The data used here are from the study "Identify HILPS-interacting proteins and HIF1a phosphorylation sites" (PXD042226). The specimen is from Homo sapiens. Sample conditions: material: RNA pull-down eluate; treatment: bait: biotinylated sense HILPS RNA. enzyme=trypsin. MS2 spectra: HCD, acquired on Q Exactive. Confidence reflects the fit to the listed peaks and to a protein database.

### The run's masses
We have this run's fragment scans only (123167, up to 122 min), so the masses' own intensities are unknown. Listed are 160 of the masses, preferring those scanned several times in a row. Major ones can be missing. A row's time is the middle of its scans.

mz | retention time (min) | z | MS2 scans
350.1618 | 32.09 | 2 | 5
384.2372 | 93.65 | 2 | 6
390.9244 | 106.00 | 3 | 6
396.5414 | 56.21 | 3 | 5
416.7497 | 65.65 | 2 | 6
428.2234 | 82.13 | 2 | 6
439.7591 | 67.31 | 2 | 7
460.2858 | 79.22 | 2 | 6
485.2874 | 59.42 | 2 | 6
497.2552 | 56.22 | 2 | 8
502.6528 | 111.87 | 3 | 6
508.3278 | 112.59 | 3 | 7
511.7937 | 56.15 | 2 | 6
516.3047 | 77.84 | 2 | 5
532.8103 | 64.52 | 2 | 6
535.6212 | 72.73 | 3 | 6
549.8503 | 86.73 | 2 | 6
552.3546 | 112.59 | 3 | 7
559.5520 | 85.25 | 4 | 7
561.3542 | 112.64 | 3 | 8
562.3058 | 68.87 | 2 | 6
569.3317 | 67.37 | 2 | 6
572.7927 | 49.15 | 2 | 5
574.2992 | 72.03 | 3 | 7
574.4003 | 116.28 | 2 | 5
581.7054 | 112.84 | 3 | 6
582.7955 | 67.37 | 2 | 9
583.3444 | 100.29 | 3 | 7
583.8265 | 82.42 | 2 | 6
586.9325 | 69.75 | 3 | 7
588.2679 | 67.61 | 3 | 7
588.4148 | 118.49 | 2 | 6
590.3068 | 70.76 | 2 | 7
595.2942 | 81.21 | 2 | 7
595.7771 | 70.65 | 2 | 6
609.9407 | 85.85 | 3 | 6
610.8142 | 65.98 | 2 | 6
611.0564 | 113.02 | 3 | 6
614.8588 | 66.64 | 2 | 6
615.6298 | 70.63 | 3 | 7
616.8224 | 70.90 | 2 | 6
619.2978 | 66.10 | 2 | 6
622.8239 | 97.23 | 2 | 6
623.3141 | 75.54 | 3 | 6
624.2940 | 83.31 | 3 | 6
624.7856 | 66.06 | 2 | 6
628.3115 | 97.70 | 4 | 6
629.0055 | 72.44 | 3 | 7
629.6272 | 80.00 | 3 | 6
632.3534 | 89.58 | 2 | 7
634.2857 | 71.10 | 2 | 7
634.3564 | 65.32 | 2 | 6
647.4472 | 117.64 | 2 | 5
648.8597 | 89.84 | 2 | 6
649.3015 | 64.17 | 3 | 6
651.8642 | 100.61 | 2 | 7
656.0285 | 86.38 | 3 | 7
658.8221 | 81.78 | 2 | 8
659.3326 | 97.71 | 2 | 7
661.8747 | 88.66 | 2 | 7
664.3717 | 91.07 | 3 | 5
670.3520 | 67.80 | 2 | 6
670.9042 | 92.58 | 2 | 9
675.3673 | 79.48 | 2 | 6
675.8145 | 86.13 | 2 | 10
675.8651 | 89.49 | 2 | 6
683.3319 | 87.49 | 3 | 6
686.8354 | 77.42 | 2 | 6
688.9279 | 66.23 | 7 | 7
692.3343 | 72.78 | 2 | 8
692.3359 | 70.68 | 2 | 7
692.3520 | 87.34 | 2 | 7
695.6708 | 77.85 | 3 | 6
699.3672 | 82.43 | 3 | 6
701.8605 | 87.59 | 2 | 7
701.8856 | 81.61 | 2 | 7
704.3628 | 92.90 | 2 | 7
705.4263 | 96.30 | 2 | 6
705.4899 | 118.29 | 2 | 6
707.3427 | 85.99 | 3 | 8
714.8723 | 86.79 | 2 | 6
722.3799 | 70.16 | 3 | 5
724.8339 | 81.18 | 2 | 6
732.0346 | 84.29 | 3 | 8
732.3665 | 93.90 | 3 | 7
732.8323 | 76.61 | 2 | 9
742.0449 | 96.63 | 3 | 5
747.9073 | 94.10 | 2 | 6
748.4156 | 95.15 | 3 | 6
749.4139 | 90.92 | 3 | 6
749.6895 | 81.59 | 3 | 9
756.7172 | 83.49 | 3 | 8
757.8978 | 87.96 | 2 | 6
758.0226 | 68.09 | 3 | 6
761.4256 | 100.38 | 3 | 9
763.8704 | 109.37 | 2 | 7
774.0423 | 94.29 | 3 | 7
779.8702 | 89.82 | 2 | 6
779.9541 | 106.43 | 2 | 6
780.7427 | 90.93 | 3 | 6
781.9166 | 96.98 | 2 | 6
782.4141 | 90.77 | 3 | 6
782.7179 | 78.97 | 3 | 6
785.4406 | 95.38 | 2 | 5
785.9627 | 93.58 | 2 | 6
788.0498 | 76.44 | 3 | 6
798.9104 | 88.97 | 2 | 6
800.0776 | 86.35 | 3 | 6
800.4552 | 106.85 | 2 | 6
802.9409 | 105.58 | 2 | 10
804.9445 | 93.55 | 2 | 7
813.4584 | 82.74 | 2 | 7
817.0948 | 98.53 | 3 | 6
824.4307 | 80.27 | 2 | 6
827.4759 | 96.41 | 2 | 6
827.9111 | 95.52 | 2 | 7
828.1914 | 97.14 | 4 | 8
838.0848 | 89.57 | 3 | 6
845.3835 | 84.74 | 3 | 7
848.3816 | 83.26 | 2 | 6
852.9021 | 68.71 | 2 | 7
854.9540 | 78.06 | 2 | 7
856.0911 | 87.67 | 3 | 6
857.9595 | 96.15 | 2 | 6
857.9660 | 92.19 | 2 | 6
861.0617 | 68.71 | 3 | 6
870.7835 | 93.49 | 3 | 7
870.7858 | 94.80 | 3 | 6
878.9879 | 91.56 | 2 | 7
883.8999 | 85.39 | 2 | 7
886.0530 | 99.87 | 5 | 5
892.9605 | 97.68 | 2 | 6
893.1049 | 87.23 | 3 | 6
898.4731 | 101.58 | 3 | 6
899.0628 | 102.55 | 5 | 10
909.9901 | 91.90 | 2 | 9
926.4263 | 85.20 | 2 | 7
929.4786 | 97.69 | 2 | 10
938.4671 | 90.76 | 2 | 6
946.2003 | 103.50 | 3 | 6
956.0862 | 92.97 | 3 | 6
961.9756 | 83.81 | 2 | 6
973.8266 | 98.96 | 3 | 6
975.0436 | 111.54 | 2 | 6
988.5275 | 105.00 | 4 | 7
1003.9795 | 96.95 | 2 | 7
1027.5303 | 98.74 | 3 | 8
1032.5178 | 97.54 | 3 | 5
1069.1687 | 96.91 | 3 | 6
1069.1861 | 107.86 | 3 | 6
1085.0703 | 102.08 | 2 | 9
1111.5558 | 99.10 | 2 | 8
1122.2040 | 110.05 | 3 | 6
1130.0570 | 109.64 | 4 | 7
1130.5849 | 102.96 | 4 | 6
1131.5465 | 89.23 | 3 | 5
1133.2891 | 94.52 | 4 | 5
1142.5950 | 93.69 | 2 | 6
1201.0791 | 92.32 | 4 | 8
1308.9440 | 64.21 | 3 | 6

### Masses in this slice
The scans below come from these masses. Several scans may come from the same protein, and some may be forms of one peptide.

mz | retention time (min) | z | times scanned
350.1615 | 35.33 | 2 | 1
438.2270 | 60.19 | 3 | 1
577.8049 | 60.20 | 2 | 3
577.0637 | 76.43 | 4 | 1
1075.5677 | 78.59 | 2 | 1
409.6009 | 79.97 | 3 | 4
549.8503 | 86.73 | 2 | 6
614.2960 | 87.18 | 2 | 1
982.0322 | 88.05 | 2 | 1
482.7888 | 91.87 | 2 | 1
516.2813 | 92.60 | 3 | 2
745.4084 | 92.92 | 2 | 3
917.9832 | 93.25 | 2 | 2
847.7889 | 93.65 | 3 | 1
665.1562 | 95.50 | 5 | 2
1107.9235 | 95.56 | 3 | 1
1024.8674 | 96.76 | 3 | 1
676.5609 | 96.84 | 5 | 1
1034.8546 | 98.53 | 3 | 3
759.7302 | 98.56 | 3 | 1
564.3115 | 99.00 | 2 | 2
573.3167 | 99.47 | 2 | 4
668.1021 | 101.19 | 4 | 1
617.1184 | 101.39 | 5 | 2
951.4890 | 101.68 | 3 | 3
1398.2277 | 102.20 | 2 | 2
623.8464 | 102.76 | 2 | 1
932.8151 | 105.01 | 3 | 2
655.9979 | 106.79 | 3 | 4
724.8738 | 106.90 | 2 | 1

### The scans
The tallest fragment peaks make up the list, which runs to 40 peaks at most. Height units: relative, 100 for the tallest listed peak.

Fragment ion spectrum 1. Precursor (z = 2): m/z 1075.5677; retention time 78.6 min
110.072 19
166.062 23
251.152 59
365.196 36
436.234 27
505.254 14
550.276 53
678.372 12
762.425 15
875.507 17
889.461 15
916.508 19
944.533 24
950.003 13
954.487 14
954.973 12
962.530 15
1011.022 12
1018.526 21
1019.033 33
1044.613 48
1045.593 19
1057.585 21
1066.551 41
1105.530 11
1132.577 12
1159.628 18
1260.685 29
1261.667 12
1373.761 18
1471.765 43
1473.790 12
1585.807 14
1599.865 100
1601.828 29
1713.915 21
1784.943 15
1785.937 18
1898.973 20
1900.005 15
Peptide candidates: no reliable match

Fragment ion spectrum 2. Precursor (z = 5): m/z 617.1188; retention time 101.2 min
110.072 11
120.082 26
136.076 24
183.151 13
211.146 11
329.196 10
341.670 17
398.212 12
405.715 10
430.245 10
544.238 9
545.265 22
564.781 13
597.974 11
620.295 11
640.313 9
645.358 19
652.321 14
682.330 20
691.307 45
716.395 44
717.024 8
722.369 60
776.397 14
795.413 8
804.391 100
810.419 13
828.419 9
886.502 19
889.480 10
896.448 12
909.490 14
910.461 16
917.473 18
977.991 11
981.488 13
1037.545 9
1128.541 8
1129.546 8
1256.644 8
Peptide candidates:
1) EREEFLIPIYHQ[Deamidated]VAVQFADLHDTPGR [0.70]
2) EREEFLIPIYHQVAVQ[Deamidated]FADLHDTPGR [0.20]
From: Acetyl-CoA carboxylase 1 (ACACA, Q13085)
Interpreted peaks (top candidate): 329.196 (y3) | 430.245 (y4) | 545.265 (y5) | 682.330 (y6) | 341.670 (y6++) | 795.413 (y7) | 398.212 (y7++) | 910.461 (y8) | 981.488 (y9) | 1128.541 (y10) | 564.781 (y10++) | 896.448 (y16++) | 597.974 (y16+++) | 977.991 (y17++) | 652.321 (y17+++) | 722.369 (y19+++) | 544.238 (b4) | 691.307 (b5) | 804.391 (b6) | 917.473 (b7) | 828.419 (b13++) | 620.295 (y11-NH3++) | 776.397 (a6) | 889.480 (a7) | 183.151 (internal-IP-CO) | 211.146 (internal-IP) | 640.313 (internal-PIYHQ[Deamidated]) | 110.072 (imm H) | 120.082 (imm F) | 136.076 (imm Y) | 1129.546 (y10 iso1)

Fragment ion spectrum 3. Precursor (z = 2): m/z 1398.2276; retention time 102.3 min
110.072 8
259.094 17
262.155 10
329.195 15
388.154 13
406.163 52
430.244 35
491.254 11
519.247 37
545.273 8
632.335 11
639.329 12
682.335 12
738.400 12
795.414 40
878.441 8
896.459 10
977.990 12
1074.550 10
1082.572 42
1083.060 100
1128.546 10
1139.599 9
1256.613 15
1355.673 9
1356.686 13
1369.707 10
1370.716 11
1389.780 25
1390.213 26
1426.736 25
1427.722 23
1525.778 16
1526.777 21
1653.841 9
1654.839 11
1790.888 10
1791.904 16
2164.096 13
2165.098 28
Peptide candidates:
1) EEFLIPIYHQVAVQFADLHDTPGR [0.90]
From: Acetyl-CoA carboxylase 1 (ACACA, Q13085)
Interpreted peaks: 329.195 (y3) | 430.244 (y4) | 545.273 (y5) | 682.335 (y6) | 795.414 (y7) | 1128.546 (y10) | 1256.613 (y11) | 1355.673 (y12) | 1426.736 (y13) | 1525.778 (y14) | 1653.841 (y15) | 1790.888 (y16) | 2164.096 (y19) | 1082.572 (y19++) | 259.094 (b2) | 406.163 (b3) | 519.247 (b4) | 632.335 (b5) | 1369.707 (b11) | 388.154 (b3-H2O) | 491.254 (a4) | 639.329 (internal-PIYHQ) | 738.400 (internal-PIYHQV) | 110.072 (imm H) | 1356.686 (y12 iso1) | 1370.716 (b11 iso1) | 1526.777 (y14 iso1) | 1654.839 (y15 iso1) | 1791.904 (y16 iso1) | 2165.098 (y19 iso1)

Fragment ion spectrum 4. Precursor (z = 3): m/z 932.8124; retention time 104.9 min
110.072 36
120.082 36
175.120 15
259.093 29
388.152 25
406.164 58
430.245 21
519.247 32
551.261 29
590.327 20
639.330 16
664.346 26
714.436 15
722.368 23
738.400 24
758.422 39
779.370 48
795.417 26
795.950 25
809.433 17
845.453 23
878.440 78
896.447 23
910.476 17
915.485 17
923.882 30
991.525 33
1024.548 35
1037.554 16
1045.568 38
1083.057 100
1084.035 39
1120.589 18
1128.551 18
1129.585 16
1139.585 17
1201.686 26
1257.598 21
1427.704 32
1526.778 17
Against scan 3, the neutral mass is about 0.97 Da heavier. Recurring here: that scan's b2, b3, b4, y4, y7 and y10. Moved by the same mass, divided by the ion's charge: that scan's y11 to 1257.598, y13 to 1427.704, y14 to 1526.778, y19++ to 1083.057.
Peptide candidates:
1) EEFLIPIYHQVAVQ[Deamidated]FADLHDTPGR [0.99]
From: Acetyl-CoA carboxylase 1 (ACACA, Q13085)
Interpreted peaks: 175.120 (y1) | 430.245 (y4) | 795.417 (y7) | 1128.551 (y10) | 1257.598 (y11) | 1427.704 (y13) | 1526.778 (y14) | 896.447 (y16++) | 1083.057 (y19++) | 1139.585 (y20++) | 259.093 (b2) | 406.164 (b3) | 519.247 (b4) | 388.152 (b3-H2O) | 639.330 (internal-PIYHQ) | 738.400 (internal-PIYHQV) | 110.072 (imm H) | 120.082 (imm F)

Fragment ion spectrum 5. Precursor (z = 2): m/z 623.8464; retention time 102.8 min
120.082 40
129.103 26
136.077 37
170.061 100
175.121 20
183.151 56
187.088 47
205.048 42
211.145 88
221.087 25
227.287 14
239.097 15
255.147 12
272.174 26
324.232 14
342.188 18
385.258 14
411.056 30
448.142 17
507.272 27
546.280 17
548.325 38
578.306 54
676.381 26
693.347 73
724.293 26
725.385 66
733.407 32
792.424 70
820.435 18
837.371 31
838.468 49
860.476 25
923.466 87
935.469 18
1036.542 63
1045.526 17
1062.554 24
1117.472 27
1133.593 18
Peptide candidates:
1) LPLMVFANWR [0.99]
From: Acetyl-CoA carboxylase 1 (ACACA, Q13085)
Interpreted peaks: 175.121 (y1) | 546.280 (y4) | 693.347 (y5) | 792.424 (y6) | 923.466 (y7) | 1036.542 (y8) | 1133.593 (y9) | 211.145 (b2) | 324.232 (b3) | 183.151 (a2) | 342.188 (internal-PLM) | 120.082 (imm F)

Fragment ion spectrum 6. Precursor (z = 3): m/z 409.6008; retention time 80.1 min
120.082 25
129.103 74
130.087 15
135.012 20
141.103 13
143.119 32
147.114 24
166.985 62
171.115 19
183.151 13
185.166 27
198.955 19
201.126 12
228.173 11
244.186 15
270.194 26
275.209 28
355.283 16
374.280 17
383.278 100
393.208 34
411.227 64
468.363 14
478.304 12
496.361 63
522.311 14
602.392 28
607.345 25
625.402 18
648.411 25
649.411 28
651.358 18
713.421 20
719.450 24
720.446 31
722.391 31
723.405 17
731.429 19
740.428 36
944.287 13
Peptide candidates:
1) RLLLEDLVKK [0.99]
From: Acetyl-CoA carboxylase 1 (ACACA, Q13085)
Interpreted peaks: 147.114 (y1) | 275.209 (y2) | 374.280 (y3) | 244.186 (y4++) | 602.392 (y5) | 731.429 (y6) | 270.194 (b2) | 383.278 (b3) | 496.361 (b4) | 625.402 (b5) | 740.428 (b6) | 129.103 (y1-H2O) | 130.087 (y1-NH3) | 713.421 (y6-H2O) | 723.405 (b6-NH3) | 355.283 (a3) | 228.173 (internal-VK)

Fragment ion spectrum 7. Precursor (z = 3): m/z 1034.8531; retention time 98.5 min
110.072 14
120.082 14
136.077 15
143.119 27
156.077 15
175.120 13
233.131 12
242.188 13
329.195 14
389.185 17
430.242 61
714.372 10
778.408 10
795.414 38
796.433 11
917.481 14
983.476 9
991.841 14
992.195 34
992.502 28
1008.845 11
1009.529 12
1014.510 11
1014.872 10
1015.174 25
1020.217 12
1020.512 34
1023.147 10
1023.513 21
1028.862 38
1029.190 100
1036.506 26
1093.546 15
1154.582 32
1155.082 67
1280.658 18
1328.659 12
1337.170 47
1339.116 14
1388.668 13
Peptide candidates:
1) EREEFLIPIYHQVAVQFADLHDTPGR plus a sodium ion in place of a proton (+21.982 Da), site not determined [0.40]
2) other [0.60]
From: Acetyl-CoA carboxylase 1 (ACACA, Q13085), if the peptide is right
Interpreted peaks: 175.120 (y1) | 329.195 (y3) | 430.242 (y4) | 795.414 (y7) | 1093.546 (y19++) | 991.841 (y25+++) | 917.481 (b7) | 714.372 (b11++) | 778.408 (b12++) | 1154.582 (b19++) | 1337.170 (b22++) | 1036.506 (y18-NH3++) | 1328.659 (b22-NH3++) | 1028.862 (precursor-H2O+++) | 1029.190 (precursor-NH3+++) | 110.072 (imm H) | 120.082 (imm F) | 136.077 (imm Y) | 1155.082 (b19++ iso1)

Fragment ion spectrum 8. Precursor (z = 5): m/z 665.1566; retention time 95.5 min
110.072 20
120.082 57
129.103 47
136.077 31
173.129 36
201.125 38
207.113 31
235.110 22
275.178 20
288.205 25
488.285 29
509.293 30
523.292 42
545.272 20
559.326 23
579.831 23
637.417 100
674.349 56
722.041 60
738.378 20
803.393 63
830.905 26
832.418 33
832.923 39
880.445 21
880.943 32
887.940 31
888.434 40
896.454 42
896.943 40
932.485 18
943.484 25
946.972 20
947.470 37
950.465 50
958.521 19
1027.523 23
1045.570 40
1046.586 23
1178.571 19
Relative to scan 3, the neutral mass is about 526.31 Da heavier. Shared peaks include scan 3's y5. Shifted by that mass: scan 3's b3 to 932.485 (b7 here), b4 to 1045.570 (b8 here).
Peptide candidates:
1) LKEREEFLIPIYHQVAVQFADLHDTPGR [0.60]
2) other [0.40]
From: Acetyl-CoA carboxylase 1 (ACACA, Q13085), if the peptide is right
Interpreted peaks: 545.272 (y5) | 722.041 (y19+++) | 1027.523 (y26+++) | 932.485 (b7) | 1045.570 (b8) | 523.292 (b8++) | 579.831 (b9++) | 207.113 (y4-NH3++) | 110.072 (imm H) | 120.082 (imm F) | 136.077 (imm Y)
Likely also present: VTQDELKEVFEDAAEIR/3 at m/z 664.67, with 201.125 (b2) | 288.205 (y2) | 488.285 (y4) | 674.349 (y6) | 803.393 (y7) | 950.465 (y8) | 1178.571 (y10)

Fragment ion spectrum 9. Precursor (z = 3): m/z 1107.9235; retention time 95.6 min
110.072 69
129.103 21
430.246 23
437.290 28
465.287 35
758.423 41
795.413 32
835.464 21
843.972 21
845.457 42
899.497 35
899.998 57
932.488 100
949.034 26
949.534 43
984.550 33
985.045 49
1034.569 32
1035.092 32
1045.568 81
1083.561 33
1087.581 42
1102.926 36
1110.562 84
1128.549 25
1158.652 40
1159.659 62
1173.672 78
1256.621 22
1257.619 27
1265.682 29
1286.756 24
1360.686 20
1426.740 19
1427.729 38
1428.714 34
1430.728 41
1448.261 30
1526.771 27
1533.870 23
Compared with scan 3, the neutral mass is about 526.31 Da heavier. Shared peaks include scan 3's y4, y7, y10 and y11. Moved by the same mass: scan 3's b3 to 932.488 (b7 here), b4 to 1045.568 (b8 here), b5 to 1158.652 (b9 here).
Peptide candidates:
1) LKEREEFLIPIYHQVAVQFADLHDTPGR [0.90]
From: Acetyl-CoA carboxylase 1 (ACACA, Q13085)
Interpreted peaks: 430.246 (y4) | 795.413 (y7) | 1128.549 (y10) | 1256.621 (y11) | 932.488 (b7) | 1045.568 (b8) | 1158.652 (b9) | 110.072 (imm H) | 1257.619 (y11 iso1)

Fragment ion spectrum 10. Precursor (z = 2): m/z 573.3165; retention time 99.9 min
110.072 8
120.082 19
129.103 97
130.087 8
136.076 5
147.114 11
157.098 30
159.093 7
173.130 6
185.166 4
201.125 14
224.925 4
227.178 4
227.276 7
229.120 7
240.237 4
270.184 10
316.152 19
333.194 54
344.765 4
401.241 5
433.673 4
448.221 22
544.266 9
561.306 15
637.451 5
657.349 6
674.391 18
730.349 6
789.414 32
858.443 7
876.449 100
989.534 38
Peptide candidates:
1) GVISDILDWK [0.99]
From: Acetyl-CoA carboxylase 1 (ACACA, Q13085)
Interpreted peaks: 147.114 (y1) | 333.194 (y2) | 448.221 (y3) | 561.306 (y4) | 674.391 (y5) | 789.414 (y6) | 876.449 (y7) | 989.534 (y8) | 157.098 (b2) | 270.184 (b3) | 130.087 (y1-NH3) | 858.443 (y7-H2O) | 129.103 (a2) | 173.130 (internal-IS-CO) | 201.125 (internal-IS) | 227.178 (internal-IL) | 229.120 (internal-DI) | 316.152 (internal-ISD) | 159.093 (imm W)

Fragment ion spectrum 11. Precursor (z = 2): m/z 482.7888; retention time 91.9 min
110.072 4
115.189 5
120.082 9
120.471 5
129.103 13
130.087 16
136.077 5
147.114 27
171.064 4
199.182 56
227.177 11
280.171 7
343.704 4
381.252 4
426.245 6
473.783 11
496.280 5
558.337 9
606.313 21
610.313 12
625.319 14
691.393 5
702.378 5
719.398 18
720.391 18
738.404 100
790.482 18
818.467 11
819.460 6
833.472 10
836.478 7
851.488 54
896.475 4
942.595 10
Peptide candidates:
1) LLLEDLVK with a sodium ion in place of a proton (+21.982 Da); the site is not settled [0.90]
From: Acetyl-CoA carboxylase 1 (ACACA, Q13085)
Interpreted peaks: 147.114 (y1) | 496.280 (y4) | 625.319 (y5) | 738.404 (y6) | 851.488 (y7) | 426.245 (y7++) | 227.177 (b2) | 606.313 (b5) | 719.398 (b6) | 818.467 (b7) | 129.103 (y1-H2O) | 130.087 (y1-NH3) | 720.391 (y6-H2O) | 833.472 (y7-H2O) | 199.182 (a2) | 473.783 (precursor-H2O++)

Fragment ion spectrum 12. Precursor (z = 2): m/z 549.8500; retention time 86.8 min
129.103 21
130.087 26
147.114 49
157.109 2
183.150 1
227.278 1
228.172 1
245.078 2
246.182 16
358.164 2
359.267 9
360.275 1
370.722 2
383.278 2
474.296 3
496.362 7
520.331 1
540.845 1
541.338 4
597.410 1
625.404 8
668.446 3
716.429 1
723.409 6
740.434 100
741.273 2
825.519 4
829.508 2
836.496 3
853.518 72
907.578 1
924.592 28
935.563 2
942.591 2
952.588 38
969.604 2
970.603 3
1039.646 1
Against scan 6, the neutral mass is about 128.10 Da lighter. Shared peaks include scan 6's b3, b4, b5, b6 and y1. Shifted by that mass: scan 6's y3 to 246.182 (y2 here), y5 to 474.296 (y4 here).
Peptide candidates:
1) RLLLEDLVK [0.99]
From: Acetyl-CoA carboxylase 1 (ACACA, Q13085)
Interpreted peaks: 147.114 (y1) | 246.182 (y2) | 359.267 (y3) | 474.296 (y4) | 716.429 (y6) | 829.508 (y7) | 942.591 (y8) | 383.278 (b3) | 496.362 (b4) | 625.404 (b5) | 740.434 (b6) | 370.722 (b6++) | 853.518 (b7) | 952.588 (b8) | 129.103 (y1-H2O) | 130.087 (y1-NH3) | 228.172 (y2-H2O) | 723.409 (b6-NH3) | 836.496 (b7-NH3) | 935.563 (b8-NH3) | 597.410 (a5) | 825.519 (a7) | 924.592 (a8) | 540.845 (precursor-H2O++) | 541.338 (precursor-NH3++) | 245.078 (internal-ED) | 358.164 (internal-LED)

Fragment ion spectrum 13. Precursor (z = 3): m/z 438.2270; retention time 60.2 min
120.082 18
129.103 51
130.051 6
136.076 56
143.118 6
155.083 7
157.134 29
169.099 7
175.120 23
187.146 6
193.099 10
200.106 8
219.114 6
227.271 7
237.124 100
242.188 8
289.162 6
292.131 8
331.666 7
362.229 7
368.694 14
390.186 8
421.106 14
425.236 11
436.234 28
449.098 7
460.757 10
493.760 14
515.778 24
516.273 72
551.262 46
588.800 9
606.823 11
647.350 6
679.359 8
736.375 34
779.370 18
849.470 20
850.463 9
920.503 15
Peptide candidates:
1) TYQAIK[Carbamidomethyl]DFNR [0.90]
From: Acetyl-CoA carboxylase 1 (ACACA, Q13085)
Interpreted peaks: 175.120 (y1) | 289.162 (y2) | 436.234 (y3) | 551.262 (y4) | 736.375 (y5) | 368.694 (y5++) | 849.470 (y6) | 425.236 (y6++) | 920.503 (y7) | 460.757 (y7++) | 515.778 (y8-H2O++) | 516.273 (y8-NH3++) | 237.124 (a2) | 200.106 (internal-QA) | 292.131 (internal-YQ) | 120.082 (imm F) | 136.076 (imm Y)

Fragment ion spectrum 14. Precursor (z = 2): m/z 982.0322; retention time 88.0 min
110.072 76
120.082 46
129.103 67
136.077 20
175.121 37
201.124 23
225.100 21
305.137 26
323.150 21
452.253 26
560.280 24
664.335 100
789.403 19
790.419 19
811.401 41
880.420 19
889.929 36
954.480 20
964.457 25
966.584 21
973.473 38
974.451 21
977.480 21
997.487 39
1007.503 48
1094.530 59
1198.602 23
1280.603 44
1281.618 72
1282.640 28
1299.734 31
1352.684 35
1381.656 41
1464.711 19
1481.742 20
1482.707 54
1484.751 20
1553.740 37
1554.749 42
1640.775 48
Peptide candidates:
1) KIIQQAGQVWFPDSAFK [0.90]
From: Acetyl-CoA carboxylase 1 (ACACA, Q13085)
Interpreted peaks: 452.253 (y4) | 664.335 (y6) | 811.401 (y7) | 997.487 (y8) | 1281.618 (y11) | 1352.684 (y12) | 966.584 (b9) | 1299.734 (b11) | 129.103 (y1-H2O) | 120.082 (imm F)

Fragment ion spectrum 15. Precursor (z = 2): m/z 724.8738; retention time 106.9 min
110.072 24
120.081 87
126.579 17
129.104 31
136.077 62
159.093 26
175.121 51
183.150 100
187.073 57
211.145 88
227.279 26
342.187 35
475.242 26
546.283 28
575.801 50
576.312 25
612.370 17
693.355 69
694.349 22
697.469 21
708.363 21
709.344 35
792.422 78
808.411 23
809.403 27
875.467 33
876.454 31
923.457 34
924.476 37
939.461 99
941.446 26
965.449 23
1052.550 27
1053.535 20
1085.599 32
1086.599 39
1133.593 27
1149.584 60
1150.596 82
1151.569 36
Relative to scan 5, the neutral mass is about 202.05 Da heavier. The peaks in common include that scan's y1, y4, y5 and y6.
Peptide candidates:
1) EGLPLM[Oxidation]VFANWR [0.99]
From: Acetyl-CoA carboxylase 1 (ACACA, Q13085)
Interpreted peaks: 175.121 (y1) | 475.242 (y3) | 546.283 (y4) | 693.355 (y5) | 792.422 (y6) | 939.461 (y7) | 1052.550 (y8) | 1149.584 (y9) | 187.073 (b2) | 1085.599 (y9-CH4SO) | 120.081 (imm F) | 159.093 (imm W) | 1086.599 (y9-CH4SO iso1) | 1150.596 (y9 iso1)

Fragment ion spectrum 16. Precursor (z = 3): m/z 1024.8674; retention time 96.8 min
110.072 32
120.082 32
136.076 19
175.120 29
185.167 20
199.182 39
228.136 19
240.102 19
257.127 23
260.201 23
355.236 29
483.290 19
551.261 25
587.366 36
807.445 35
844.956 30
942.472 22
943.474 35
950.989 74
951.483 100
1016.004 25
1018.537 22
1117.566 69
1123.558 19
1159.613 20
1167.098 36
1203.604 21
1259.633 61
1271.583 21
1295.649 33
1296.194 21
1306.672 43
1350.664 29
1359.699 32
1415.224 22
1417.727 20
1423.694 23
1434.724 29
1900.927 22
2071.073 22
Peptide candidates:
1) IIQQAGQVWFPDSAFKTYQAIKDFNR isolated at M+1 [0.80]
2) IIQQAGQ[Deamidated]VWFPDSAFKTYQAIKDFNR [0.10]
From: Acetyl-CoA carboxylase 1 (ACACA, Q13085)
Interpreted peaks (top candidate): 175.120 (y1) | 551.261 (y4) | 844.956 (y14++) | 950.989 (y16++) | 1117.566 (y18++) | 1167.098 (y19++) | 1259.633 (y21++) | 355.236 (b3) | 483.290 (b4) | 942.472 (y16-NH3++) | 1016.004 (y17-NH3++) | 1350.664 (y23-NH3++) | 199.182 (a2) | 1018.537 (precursor-H2O+++) | 228.136 (internal-QV) | 257.127 (internal-QQ) | 120.082 (imm F) | 136.076 (imm Y) | 951.483 (y16++ iso1)

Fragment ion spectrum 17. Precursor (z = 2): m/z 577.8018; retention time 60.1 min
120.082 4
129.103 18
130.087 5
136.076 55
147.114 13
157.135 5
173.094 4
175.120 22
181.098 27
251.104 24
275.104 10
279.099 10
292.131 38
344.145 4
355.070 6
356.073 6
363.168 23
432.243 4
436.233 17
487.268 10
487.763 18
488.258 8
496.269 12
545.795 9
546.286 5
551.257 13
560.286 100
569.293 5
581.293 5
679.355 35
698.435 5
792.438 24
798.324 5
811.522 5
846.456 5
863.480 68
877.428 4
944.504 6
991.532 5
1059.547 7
Compared with scan 13, the neutral mass is about 158.07 Da lighter. Shared peaks include scan 13's y1, y3 and y4.
Peptide candidates:
1) YQAIKDFNR [0.99]
From: Acetyl-CoA carboxylase 1 (ACACA, Q13085)
Interpreted peaks: 175.120 (y1) | 436.233 (y3) | 551.257 (y4) | 679.355 (y5) | 792.438 (y6) | 863.480 (y7) | 432.243 (y7++) | 991.532 (y8) | 496.269 (y8++) | 292.131 (b2) | 363.168 (b3) | 846.456 (y7-NH3) | 487.268 (y8-H2O++) | 487.763 (y8-NH3++) | 275.104 (b2-NH3) | 569.293 (precursor-NH3++) | 120.082 (imm F) | 136.076 (imm Y)

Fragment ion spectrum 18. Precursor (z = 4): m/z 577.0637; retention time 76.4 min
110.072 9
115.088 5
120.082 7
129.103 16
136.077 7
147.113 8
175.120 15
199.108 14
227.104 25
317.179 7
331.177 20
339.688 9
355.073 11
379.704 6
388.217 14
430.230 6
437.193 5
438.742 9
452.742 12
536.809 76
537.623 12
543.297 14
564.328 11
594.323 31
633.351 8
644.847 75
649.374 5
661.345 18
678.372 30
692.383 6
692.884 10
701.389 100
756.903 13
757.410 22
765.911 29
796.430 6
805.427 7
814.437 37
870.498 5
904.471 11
Peptide candidates:
1) KIHNANPELTDGQIQAMLRR [0.90]
From: Acetyl-CoA carboxylase 1 (ACACA, Q13085)
Interpreted peaks: 175.120 (y1) | 536.809 (y9++) | 594.323 (y10++) | 644.847 (y11++) | 430.230 (y11+++) | 701.389 (y12++) | 765.911 (y13++) | 814.437 (y14++) | 543.297 (y14+++) | 564.328 (b5) | 678.372 (b6) | 339.688 (b6++) | 388.217 (b7++) | 904.471 (b8) | 452.742 (b8++) | 870.498 (y7-NH3) | 692.383 (y12-H2O++) | 756.903 (y13-H2O++) | 805.427 (y14-H2O++) | 661.345 (b6-NH3) | 331.177 (b6-NH3++) | 757.410 (b7-H2O) | 379.704 (b7-NH3++) | 199.108 (internal-PE-CO) | 227.104 (internal-PE) | 437.193 (internal-HNAN) | 110.072 (imm H) | 692.884 (y12-H2O++ iso1)

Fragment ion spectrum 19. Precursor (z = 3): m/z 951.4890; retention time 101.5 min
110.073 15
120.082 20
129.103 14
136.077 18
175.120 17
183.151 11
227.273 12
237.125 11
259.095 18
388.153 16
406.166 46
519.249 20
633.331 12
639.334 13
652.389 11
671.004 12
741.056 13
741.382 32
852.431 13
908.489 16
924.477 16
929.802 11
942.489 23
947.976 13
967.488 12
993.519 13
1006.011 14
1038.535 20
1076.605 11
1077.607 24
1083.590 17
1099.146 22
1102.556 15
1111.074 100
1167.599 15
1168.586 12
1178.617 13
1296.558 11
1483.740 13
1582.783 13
Peptide candidates:
1) EEFLIPIYHQVAVQFADLH[Carbamidomethyl]DTPGR [0.30]
2) EEFLIPIYHQVAVQFADLHD[Carbamidomethyl]TPGR [0.10]
3) other [0.60]
From: Acetyl-CoA carboxylase 1 (ACACA, Q13085), if the peptide is right
Interpreted peaks (top candidate): 175.120 (y1) | 852.431 (y7) | 1483.740 (y13) | 1582.783 (y14) | 924.477 (y16++) | 1006.011 (y17++) | 1111.074 (y19++) | 1167.599 (y20++) | 259.095 (b2) | 406.166 (b3) | 519.249 (b4) | 1102.556 (y19-NH3++) | 388.153 (b3-H2O) | 639.334 (internal-PIYHQ) | 110.073 (imm H) | 120.082 (imm F) | 136.077 (imm Y)

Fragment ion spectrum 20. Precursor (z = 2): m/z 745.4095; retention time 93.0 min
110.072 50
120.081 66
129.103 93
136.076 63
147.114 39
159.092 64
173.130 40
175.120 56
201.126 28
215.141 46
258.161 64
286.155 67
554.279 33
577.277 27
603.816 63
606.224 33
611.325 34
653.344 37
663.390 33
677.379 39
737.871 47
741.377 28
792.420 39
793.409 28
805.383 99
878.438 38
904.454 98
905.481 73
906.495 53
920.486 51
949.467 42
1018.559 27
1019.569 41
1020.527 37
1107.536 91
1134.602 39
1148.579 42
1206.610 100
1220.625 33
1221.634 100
Against scan 10, this peptide measures about 344.19 Da heavier. Shifted by that mass: scan 10's y2 to 677.379 (y5 here), y4 to 905.481 (y7 here), y5 to 1018.559 (y8 here), y7 to 1220.625 (y10 here).
Peptide candidates:
1) GVISDILDWKTSR [0.90]
From: Acetyl-CoA carboxylase 1 (ACACA, Q13085)
Interpreted peaks: 175.120 (y1) | 677.379 (y5) | 905.481 (y7) | 1018.559 (y8) | 1220.625 (y10) | 129.103 (a2) | 159.092 (imm W)

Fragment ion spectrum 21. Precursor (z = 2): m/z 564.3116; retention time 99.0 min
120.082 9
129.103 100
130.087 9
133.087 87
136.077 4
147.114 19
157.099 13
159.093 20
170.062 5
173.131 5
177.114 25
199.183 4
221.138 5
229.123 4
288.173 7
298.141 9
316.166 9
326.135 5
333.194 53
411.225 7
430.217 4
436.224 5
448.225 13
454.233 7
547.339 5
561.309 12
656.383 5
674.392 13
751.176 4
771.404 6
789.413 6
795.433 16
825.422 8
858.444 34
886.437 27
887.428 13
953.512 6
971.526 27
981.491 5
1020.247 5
Compared with scan 10, this peptide measures about 18.01 Da lighter. Recurring here: that scan's b2, y1, y2, y3, y4 and y5. Shifted by that mass: scan 10's y6 to 771.404, y7 to 858.444, y8 to 971.526.
Peptide candidates:
1) GVISD[Dehydrated]ILDWK [0.65]
2) GVIS[Dehydrated]DILDWK [0.25]
From: Acetyl-CoA carboxylase 1 (ACACA, Q13085)
Interpreted peaks (top candidate): 147.114 (y1) | 333.194 (y2) | 448.225 (y3) | 561.309 (y4) | 674.392 (y5) | 771.404 (y6) | 858.444 (y7) | 971.526 (y8) | 157.099 (b2) | 454.233 (b5) | 795.433 (b8) | 130.087 (y1-NH3) | 316.166 (y2-NH3) | 430.217 (y3-H2O) | 656.383 (y5-H2O) | 953.512 (y8-H2O) | 436.224 (b5-H2O) | 129.103 (a2) | 298.141 (internal-ISD[Dehydrated]) | 411.225 (internal-ISD[Dehydrated]I) | 159.093 (imm W)

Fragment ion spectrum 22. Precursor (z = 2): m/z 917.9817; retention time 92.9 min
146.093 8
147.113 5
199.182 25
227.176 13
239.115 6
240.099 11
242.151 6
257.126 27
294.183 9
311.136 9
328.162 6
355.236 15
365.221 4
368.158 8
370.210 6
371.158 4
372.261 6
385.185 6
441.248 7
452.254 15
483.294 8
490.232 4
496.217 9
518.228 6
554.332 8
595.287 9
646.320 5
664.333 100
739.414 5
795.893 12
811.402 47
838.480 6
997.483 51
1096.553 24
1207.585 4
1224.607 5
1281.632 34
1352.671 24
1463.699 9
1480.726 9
Compared with scan 14, the neutral mass is about 128.10 Da lighter. The peaks in common include that scan's y4, y6, y7, y8, y11 and y12. Shifted by that mass: scan 14's b9 to 838.480 (b8 here).
Peptide candidates:
1) IIQQAGQVWFPDSAFK [0.99]
From: Acetyl-CoA carboxylase 1 (ACACA, Q13085)
Interpreted peaks: 147.113 (y1) | 294.183 (y2) | 365.221 (y3) | 452.254 (y4) | 664.333 (y6) | 811.402 (y7) | 997.483 (y8) | 1096.553 (y9) | 1224.607 (y10) | 1281.632 (y11) | 1352.671 (y12) | 1480.726 (y13) | 227.176 (b2) | 355.236 (b3) | 483.294 (b4) | 554.332 (b5) | 739.414 (b7) | 838.480 (b8) | 646.320 (y6-H2O) | 1207.585 (y10-NH3) | 1463.699 (y13-NH3) | 795.893 (y14-H2O++) | 199.182 (a2) | 242.151 (internal-IQ) | 257.126 (internal-QQ) | 328.162 (internal-QQA) | 370.210 (internal-IQQ) | 371.158 (internal-PDSA) | 385.185 (internal-QQAG) | 441.248 (internal-IQQA) | 518.228 (internal-PDSAF)

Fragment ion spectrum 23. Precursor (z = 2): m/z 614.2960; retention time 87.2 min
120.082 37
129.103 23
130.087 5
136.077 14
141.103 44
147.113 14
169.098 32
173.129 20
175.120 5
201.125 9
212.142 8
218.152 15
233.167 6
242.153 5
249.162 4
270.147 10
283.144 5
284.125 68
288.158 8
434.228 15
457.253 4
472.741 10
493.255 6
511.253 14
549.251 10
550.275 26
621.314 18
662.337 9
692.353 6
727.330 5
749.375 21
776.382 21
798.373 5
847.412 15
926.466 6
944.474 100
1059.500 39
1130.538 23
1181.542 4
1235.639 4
Peptide candidates:
1) PADPANLDSEAK [0.99]
From: Acetyl-CoA carboxylase 1 (ACACA, Q13085) (or a close relative)
Interpreted peaks: 147.113 (y1) | 218.152 (y2) | 434.228 (y4) | 549.251 (y5) | 662.337 (y6) | 776.382 (y7) | 847.412 (y8) | 944.474 (y9) | 472.741 (y9++) | 1059.500 (y10) | 1130.538 (y11) | 169.098 (b2) | 284.125 (b3) | 129.103 (y1-H2O) | 130.087 (y1-NH3) | 201.125 (y2-NH3) | 926.466 (y9-H2O) | 141.103 (a2) | 283.144 (internal-PAN) | 511.253 (internal-PANLD)

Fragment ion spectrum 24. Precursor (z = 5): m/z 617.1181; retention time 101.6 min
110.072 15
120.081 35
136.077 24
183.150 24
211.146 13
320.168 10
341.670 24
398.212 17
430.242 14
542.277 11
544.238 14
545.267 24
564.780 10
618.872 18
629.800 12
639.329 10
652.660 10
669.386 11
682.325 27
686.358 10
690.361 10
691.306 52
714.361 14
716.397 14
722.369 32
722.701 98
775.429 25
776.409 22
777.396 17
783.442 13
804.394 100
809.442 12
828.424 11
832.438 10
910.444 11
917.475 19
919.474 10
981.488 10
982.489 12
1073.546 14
Relative to scan 4, the neutral mass is about 285.14 Da heavier. Recurring here: that scan's y4. Moved by the same mass: that scan's b2 to 544.238 (b4 here), b3 to 691.306 (b5 here), b4 to 804.394 (b6 here).
Peptide candidates:
1) EREEFLIPIYHQ[Deamidated]VAVQFADLHDTPGR [0.55]
2) EREEFLIPIYHQVAVQ[Deamidated]FADLHDTPGR [0.20]
3) EREEFLIPIYHQVAVQFADLHDTPGR isolated at M+1 [0.15]
From: Acetyl-CoA carboxylase 1 (ACACA, Q13085)
Interpreted peaks (top candidate): 430.242 (y4) | 545.267 (y5) | 682.325 (y6) | 341.670 (y6++) | 398.212 (y7++) | 910.444 (y8) | 981.488 (y9) | 564.780 (y10++) | 722.369 (y19+++) | 544.238 (b4) | 691.306 (b5) | 804.394 (b6) | 917.475 (b7) | 714.361 (b11++) | 828.424 (b13++) | 777.396 (y7-H2O) | 183.150 (internal-IP-CO) | 211.146 (internal-IP) | 110.072 (imm H) | 120.081 (imm F) | 136.077 (imm Y) | 982.489 (y9 iso1)

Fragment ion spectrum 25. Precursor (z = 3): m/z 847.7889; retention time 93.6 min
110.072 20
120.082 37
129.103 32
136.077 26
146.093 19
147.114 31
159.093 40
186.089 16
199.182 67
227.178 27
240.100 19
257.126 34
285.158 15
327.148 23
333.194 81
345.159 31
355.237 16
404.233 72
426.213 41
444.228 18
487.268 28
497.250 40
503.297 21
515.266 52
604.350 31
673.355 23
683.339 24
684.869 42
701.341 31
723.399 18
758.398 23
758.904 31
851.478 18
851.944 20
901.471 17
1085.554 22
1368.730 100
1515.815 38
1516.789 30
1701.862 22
Peptide candidates:
1) IIQQAGQVWFPDSAFKTYQAIK isolated at M+2 [0.90]
From: Acetyl-CoA carboxylase 1 (ACACA, Q13085)
Interpreted peaks: 147.114 (y1) | 1368.730 (y12) | 684.869 (y12++) | 1515.815 (y13) | 758.398 (y13++) | 1701.862 (y14) | 227.178 (b2) | 355.237 (b3) | 129.103 (y1-H2O) | 199.182 (a2) | 257.126 (internal-QAG) | 285.158 (internal-GQV) | 120.082 (imm F) | 136.077 (imm Y) | 159.093 (imm W) | 758.904 (y13++ iso1)

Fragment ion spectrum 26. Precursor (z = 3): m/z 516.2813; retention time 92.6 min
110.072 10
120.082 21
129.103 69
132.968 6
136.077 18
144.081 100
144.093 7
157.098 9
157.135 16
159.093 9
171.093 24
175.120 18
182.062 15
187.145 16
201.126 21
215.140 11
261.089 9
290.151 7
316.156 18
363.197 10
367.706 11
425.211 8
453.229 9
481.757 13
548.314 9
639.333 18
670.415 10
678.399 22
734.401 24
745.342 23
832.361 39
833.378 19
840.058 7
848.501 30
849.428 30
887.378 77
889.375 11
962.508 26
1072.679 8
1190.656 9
Against scan 20, this peptide measures about 57.02 Da heavier. The peaks in common include that scan's y1. Shifted by that mass: that scan's y5 to 734.401, y7 to 962.508.
Peptide candidates:
1) GVISDILDWK[Carbamidomethyl]TSR [0.90]
From: Acetyl-CoA carboxylase 1 (ACACA, Q13085)
Interpreted peaks: 175.120 (y1) | 363.197 (y3) | 548.314 (y4) | 734.401 (y5) | 367.706 (y5++) | 849.428 (y6) | 425.211 (y6++) | 962.508 (y7) | 481.757 (y7++) | 639.333 (y10++) | 157.098 (b2) | 129.103 (a2) | 159.093 (imm W)

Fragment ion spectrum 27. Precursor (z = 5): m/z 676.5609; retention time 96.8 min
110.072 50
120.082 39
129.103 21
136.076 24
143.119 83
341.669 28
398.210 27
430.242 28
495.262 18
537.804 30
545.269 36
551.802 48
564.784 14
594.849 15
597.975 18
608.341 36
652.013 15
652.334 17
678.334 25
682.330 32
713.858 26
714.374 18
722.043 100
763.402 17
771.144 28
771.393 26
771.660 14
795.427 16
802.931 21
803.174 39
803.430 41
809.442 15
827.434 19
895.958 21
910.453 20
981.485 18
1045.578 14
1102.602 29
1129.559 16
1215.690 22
Peptide candidates:
1) [Carbamidomethyl]-LKEREEFLIPIYHQVAVQFADLHDTPGR [0.25]
2) LKE[Carbamidomethyl]REEFLIPIYHQVAVQFADLHDTPGR [0.10]
3) LKERE[Carbamidomethyl]EFLIPIYHQVAVQFADLHDTPGR [0.10]
4) LKEREE[Carbamidomethyl]FLIPIYHQVAVQFADLHDTPGR [0.10]
5) other [0.45]
From: Acetyl-CoA carboxylase 1 (ACACA, Q13085), if the peptide is right
Interpreted peaks (top candidate): 430.242 (y4) | 545.269 (y5) | 682.330 (y6) | 341.669 (y6++) | 795.427 (y7) | 398.210 (y7++) | 910.453 (y8) | 981.485 (y9) | 564.784 (y10++) | 678.334 (y12++) | 713.858 (y13++) | 763.402 (y14++) | 827.434 (y15++) | 895.958 (y16++) | 722.043 (y19+++) | 495.262 (b7++) | 1102.602 (b8) | 551.802 (b8++) | 1215.690 (b9) | 608.341 (b9++) | 143.119 (a1) | 110.072 (imm H) | 120.082 (imm F) | 136.076 (imm Y)

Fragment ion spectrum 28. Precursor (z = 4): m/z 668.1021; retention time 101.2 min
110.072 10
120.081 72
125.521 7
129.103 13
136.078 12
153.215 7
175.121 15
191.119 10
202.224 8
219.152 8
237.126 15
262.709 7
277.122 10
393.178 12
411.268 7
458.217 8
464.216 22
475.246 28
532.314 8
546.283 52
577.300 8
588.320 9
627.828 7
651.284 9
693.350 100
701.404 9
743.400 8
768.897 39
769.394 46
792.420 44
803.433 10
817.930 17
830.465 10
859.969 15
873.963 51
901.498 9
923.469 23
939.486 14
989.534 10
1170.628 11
Against scan 5, the neutral mass is about 1422.70 Da heavier. Shared peaks include scan 5's y1, y4, y5, y6 and y7.
Peptide candidates:
1) TYQAIKDFNREGLPLMVFANWR [0.90]
From: Acetyl-CoA carboxylase 1 (ACACA, Q13085)
Interpreted peaks: 175.121 (y1) | 475.246 (y3) | 546.283 (y4) | 693.350 (y5) | 792.420 (y6) | 923.469 (y7) | 393.178 (b3) | 464.216 (b4) | 577.300 (b5) | 768.897 (b13++) | 873.963 (b15++) | 939.486 (b16++) | 458.217 (y3-NH3) | 237.126 (a2) | 588.320 (internal-PLMVF) | 120.081 (imm F) | 136.078 (imm Y) | 769.394 (b13++ iso1)

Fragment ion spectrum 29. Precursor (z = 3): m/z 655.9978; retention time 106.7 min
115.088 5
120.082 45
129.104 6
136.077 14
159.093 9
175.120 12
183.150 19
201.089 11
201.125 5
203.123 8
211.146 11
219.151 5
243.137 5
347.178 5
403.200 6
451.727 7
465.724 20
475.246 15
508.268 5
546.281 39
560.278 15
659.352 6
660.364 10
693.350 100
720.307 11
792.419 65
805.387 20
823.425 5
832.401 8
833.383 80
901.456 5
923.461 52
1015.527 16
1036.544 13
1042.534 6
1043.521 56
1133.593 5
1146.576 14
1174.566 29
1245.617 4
Relative to scan 28, this peptide measures about 703.41 Da lighter. Recurring here: that scan's y1, y3, y4, y5, y6 and y7.
Peptide candidates:
1) DFN[Deamidated]REGLPLMVFANWR [0.90]
From: Acetyl-CoA carboxylase 1 (ACACA, Q13085)
Interpreted peaks: 175.120 (y1) | 475.246 (y3) | 546.281 (y4) | 693.350 (y5) | 347.178 (y5++) | 792.419 (y6) | 923.461 (y7) | 1036.544 (y8) | 1133.593 (y9) | 833.383 (b7) | 465.724 (b8++) | 1043.521 (b9) | 1174.566 (b10) | 805.387 (a7) | 1015.527 (a9) | 183.150 (internal-LP-CO) | 211.146 (internal-LP) | 120.082 (imm F) | 159.093 (imm W)

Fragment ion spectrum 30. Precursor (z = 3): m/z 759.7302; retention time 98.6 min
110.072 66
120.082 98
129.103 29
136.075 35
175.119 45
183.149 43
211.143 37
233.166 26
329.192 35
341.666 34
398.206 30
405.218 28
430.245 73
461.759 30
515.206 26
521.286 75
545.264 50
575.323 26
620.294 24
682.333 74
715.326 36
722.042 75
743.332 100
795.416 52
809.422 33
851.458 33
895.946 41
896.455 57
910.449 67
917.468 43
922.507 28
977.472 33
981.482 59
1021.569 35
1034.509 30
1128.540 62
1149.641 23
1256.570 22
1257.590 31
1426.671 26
Relative to scan 3, this peptide measures about 518.27 Da lighter. Shared peaks include that scan's y3, y4, y5, y6, y7 and y10.
Peptide candidates:
1) IPIYHQVAVQFADLHDTPGR [0.99]
From: Acetyl-CoA carboxylase 1 (ACACA, Q13085)
Interpreted peaks: 175.119 (y1) | 329.192 (y3) | 430.245 (y4) | 545.264 (y5) | 682.333 (y6) | 341.666 (y6++) | 795.416 (y7) | 398.206 (y7++) | 910.449 (y8) | 981.482 (y9) | 1128.540 (y10) | 895.946 (y16++) | 977.472 (y17++) | 211.143 (b2) | 922.507 (b8) | 461.759 (b8++) | 1021.569 (b9) | 1149.641 (b10) | 575.323 (b10++) | 620.294 (y11-NH3++) | 183.149 (a2) | 110.072 (imm H) | 120.082 (imm F) | 136.075 (imm Y) | 896.455 (y16++ iso1)

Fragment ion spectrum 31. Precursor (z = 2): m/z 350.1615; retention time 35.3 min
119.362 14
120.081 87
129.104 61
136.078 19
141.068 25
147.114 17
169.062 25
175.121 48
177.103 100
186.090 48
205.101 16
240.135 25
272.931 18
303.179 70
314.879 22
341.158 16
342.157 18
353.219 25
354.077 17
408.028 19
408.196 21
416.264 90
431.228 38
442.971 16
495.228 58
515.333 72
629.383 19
Peptide candidates:
1) GFSGGM[Oxidation]K [0.95]
From: Acetyl-CoA carboxylase 1 (ACACA, Q13085) (or a close relative)
Interpreted peaks: 147.114 (y1) | 408.196 (y4) | 495.228 (y5) | 205.101 (b2) | 129.104 (y1-H2O) | 431.228 (y5-CH4SO) | 177.103 (a2) | 341.158 (precursor-H2O++) | 120.081 (imm F)

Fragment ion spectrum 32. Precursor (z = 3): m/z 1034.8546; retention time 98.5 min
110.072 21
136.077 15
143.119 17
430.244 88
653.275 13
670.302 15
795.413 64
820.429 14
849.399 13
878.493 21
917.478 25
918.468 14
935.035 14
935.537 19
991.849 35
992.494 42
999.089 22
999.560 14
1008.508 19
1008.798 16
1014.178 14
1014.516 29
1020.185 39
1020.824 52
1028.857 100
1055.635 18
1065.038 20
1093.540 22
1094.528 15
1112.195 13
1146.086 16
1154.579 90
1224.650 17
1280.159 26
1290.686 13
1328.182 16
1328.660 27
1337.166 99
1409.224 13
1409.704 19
Peptide candidates:
1) EREEFLIPIYHQVAVQFADLHDTPGR plus a sodium ion in place of a proton (+21.982 Da), site not determined [0.40]
2) other [0.60]
From: Acetyl-CoA carboxylase 1 (ACACA, Q13085), if the peptide is right
Interpreted peaks: 430.244 (y4) | 795.413 (y7) | 1093.540 (y19++) | 1280.159 (y22++) | 1409.224 (y24++) | 991.849 (y25+++) | 917.478 (b7) | 1014.516 (b8) | 1290.686 (b10) | 1154.579 (b19++) | 1337.166 (b22++) | 1409.704 (b11-H2O) | 1146.086 (b19-NH3++) | 1328.182 (b22-H2O++) | 1328.660 (b22-NH3++) | 1028.857 (precursor-H2O+++) | 110.072 (imm H) | 136.077 (imm Y)

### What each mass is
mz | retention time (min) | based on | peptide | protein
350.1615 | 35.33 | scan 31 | GFSGGM[Oxidation]K | ACACA (or a close relative)
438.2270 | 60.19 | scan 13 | TYQAIK[Carbamidomethyl]DFNR | ACACA
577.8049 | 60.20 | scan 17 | YQAIKDFNR | ACACA
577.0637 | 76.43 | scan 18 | KIHNANPELTDGQIQAMLRR | ACACA
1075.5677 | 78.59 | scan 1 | no label | -
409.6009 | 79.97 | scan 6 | RLLLEDLVKK | ACACA
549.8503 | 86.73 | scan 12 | RLLLEDLVK | ACACA
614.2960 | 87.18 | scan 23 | PADPANLDSEAK | ACACA (or a close relative)
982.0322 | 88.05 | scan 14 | KIIQQAGQVWFPDSAFK | ACACA
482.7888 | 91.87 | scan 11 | LLLEDLVK and a sodium ion in place of a proton (+21.982 Da), position not fixed by the fragments | ACACA
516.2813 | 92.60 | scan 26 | GVISDILDWK[Carbamidomethyl]TSR | ACACA
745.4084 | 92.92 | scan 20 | GVISDILDWKTSR | ACACA
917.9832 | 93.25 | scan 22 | IIQQAGQVWFPDSAFK | ACACA
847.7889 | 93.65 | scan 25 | IIQQAGQVWFPDSAFKTYQAIK isolated at M+2 | ACACA
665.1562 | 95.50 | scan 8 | LKEREEFLIPIYHQVAVQFADLHDTPGR (uncertain) | ACACA, if the peptide is right
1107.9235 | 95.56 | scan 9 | LKEREEFLIPIYHQVAVQFADLHDTPGR | ACACA
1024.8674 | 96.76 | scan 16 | IIQQAGQVWFPDSAFKTYQAIKDFNR isolated at M+1 (uncertain) | ACACA
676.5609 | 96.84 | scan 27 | [Carbamidomethyl]-LKEREEFLIPIYHQVAVQFADLHDTPGR (only a guess) | ACACA, if the peptide is right
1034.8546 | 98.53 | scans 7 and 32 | EREEFLIPIYHQVAVQFADLHDTPGR and a sodium ion in place of a proton (+21.982 Da), position not fixed by the fragments (only a guess) | ACACA, if the peptide is right
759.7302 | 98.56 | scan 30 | IPIYHQVAVQFADLHDTPGR | ACACA
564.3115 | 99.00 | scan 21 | GVISD[Dehydrated]ILDWK (site uncertain) | ACACA
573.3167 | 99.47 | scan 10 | GVISDILDWK | ACACA
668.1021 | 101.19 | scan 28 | TYQAIKDFNREGLPLMVFANWR | ACACA
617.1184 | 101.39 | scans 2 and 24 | EREEFLIPIYHQ[Deamidated]VAVQFADLHDTPGR (site uncertain) | ACACA
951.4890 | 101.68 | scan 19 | EEFLIPIYHQVAVQFADLH[Carbamidomethyl]DTPGR (only a guess) | ACACA, if the peptide is right
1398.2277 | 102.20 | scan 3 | EEFLIPIYHQVAVQFADLHDTPGR | ACACA
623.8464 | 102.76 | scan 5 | LPLMVFANWR | ACACA
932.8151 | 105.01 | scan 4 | EEFLIPIYHQVAVQ[Deamidated]FADLHDTPGR | ACACA
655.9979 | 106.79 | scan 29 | DFN[Deamidated]REGLPLMVFANWR | ACACA
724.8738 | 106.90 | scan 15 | EGLPLM[Oxidation]VFANWR | ACACA

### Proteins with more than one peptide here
- Scans 2, 3, 4, 5, 6, 9, 10, 11, 12, 13, 14, 15, 16, 17, 18, 20, 21, 22, 23, 24, 25, 26, 28, 29, 30 and 31: 22 peptides of Acetyl-CoA carboxylase 1 (ACACA, Q13085). These scans cover residues 1998-2054, 2168-2195, 2200-2212 and 2221-2250 of its 2346 residues. 2 of the peptides could also come from a close relative. Scans 7, 8, 19, 27 and 32 may belong here too.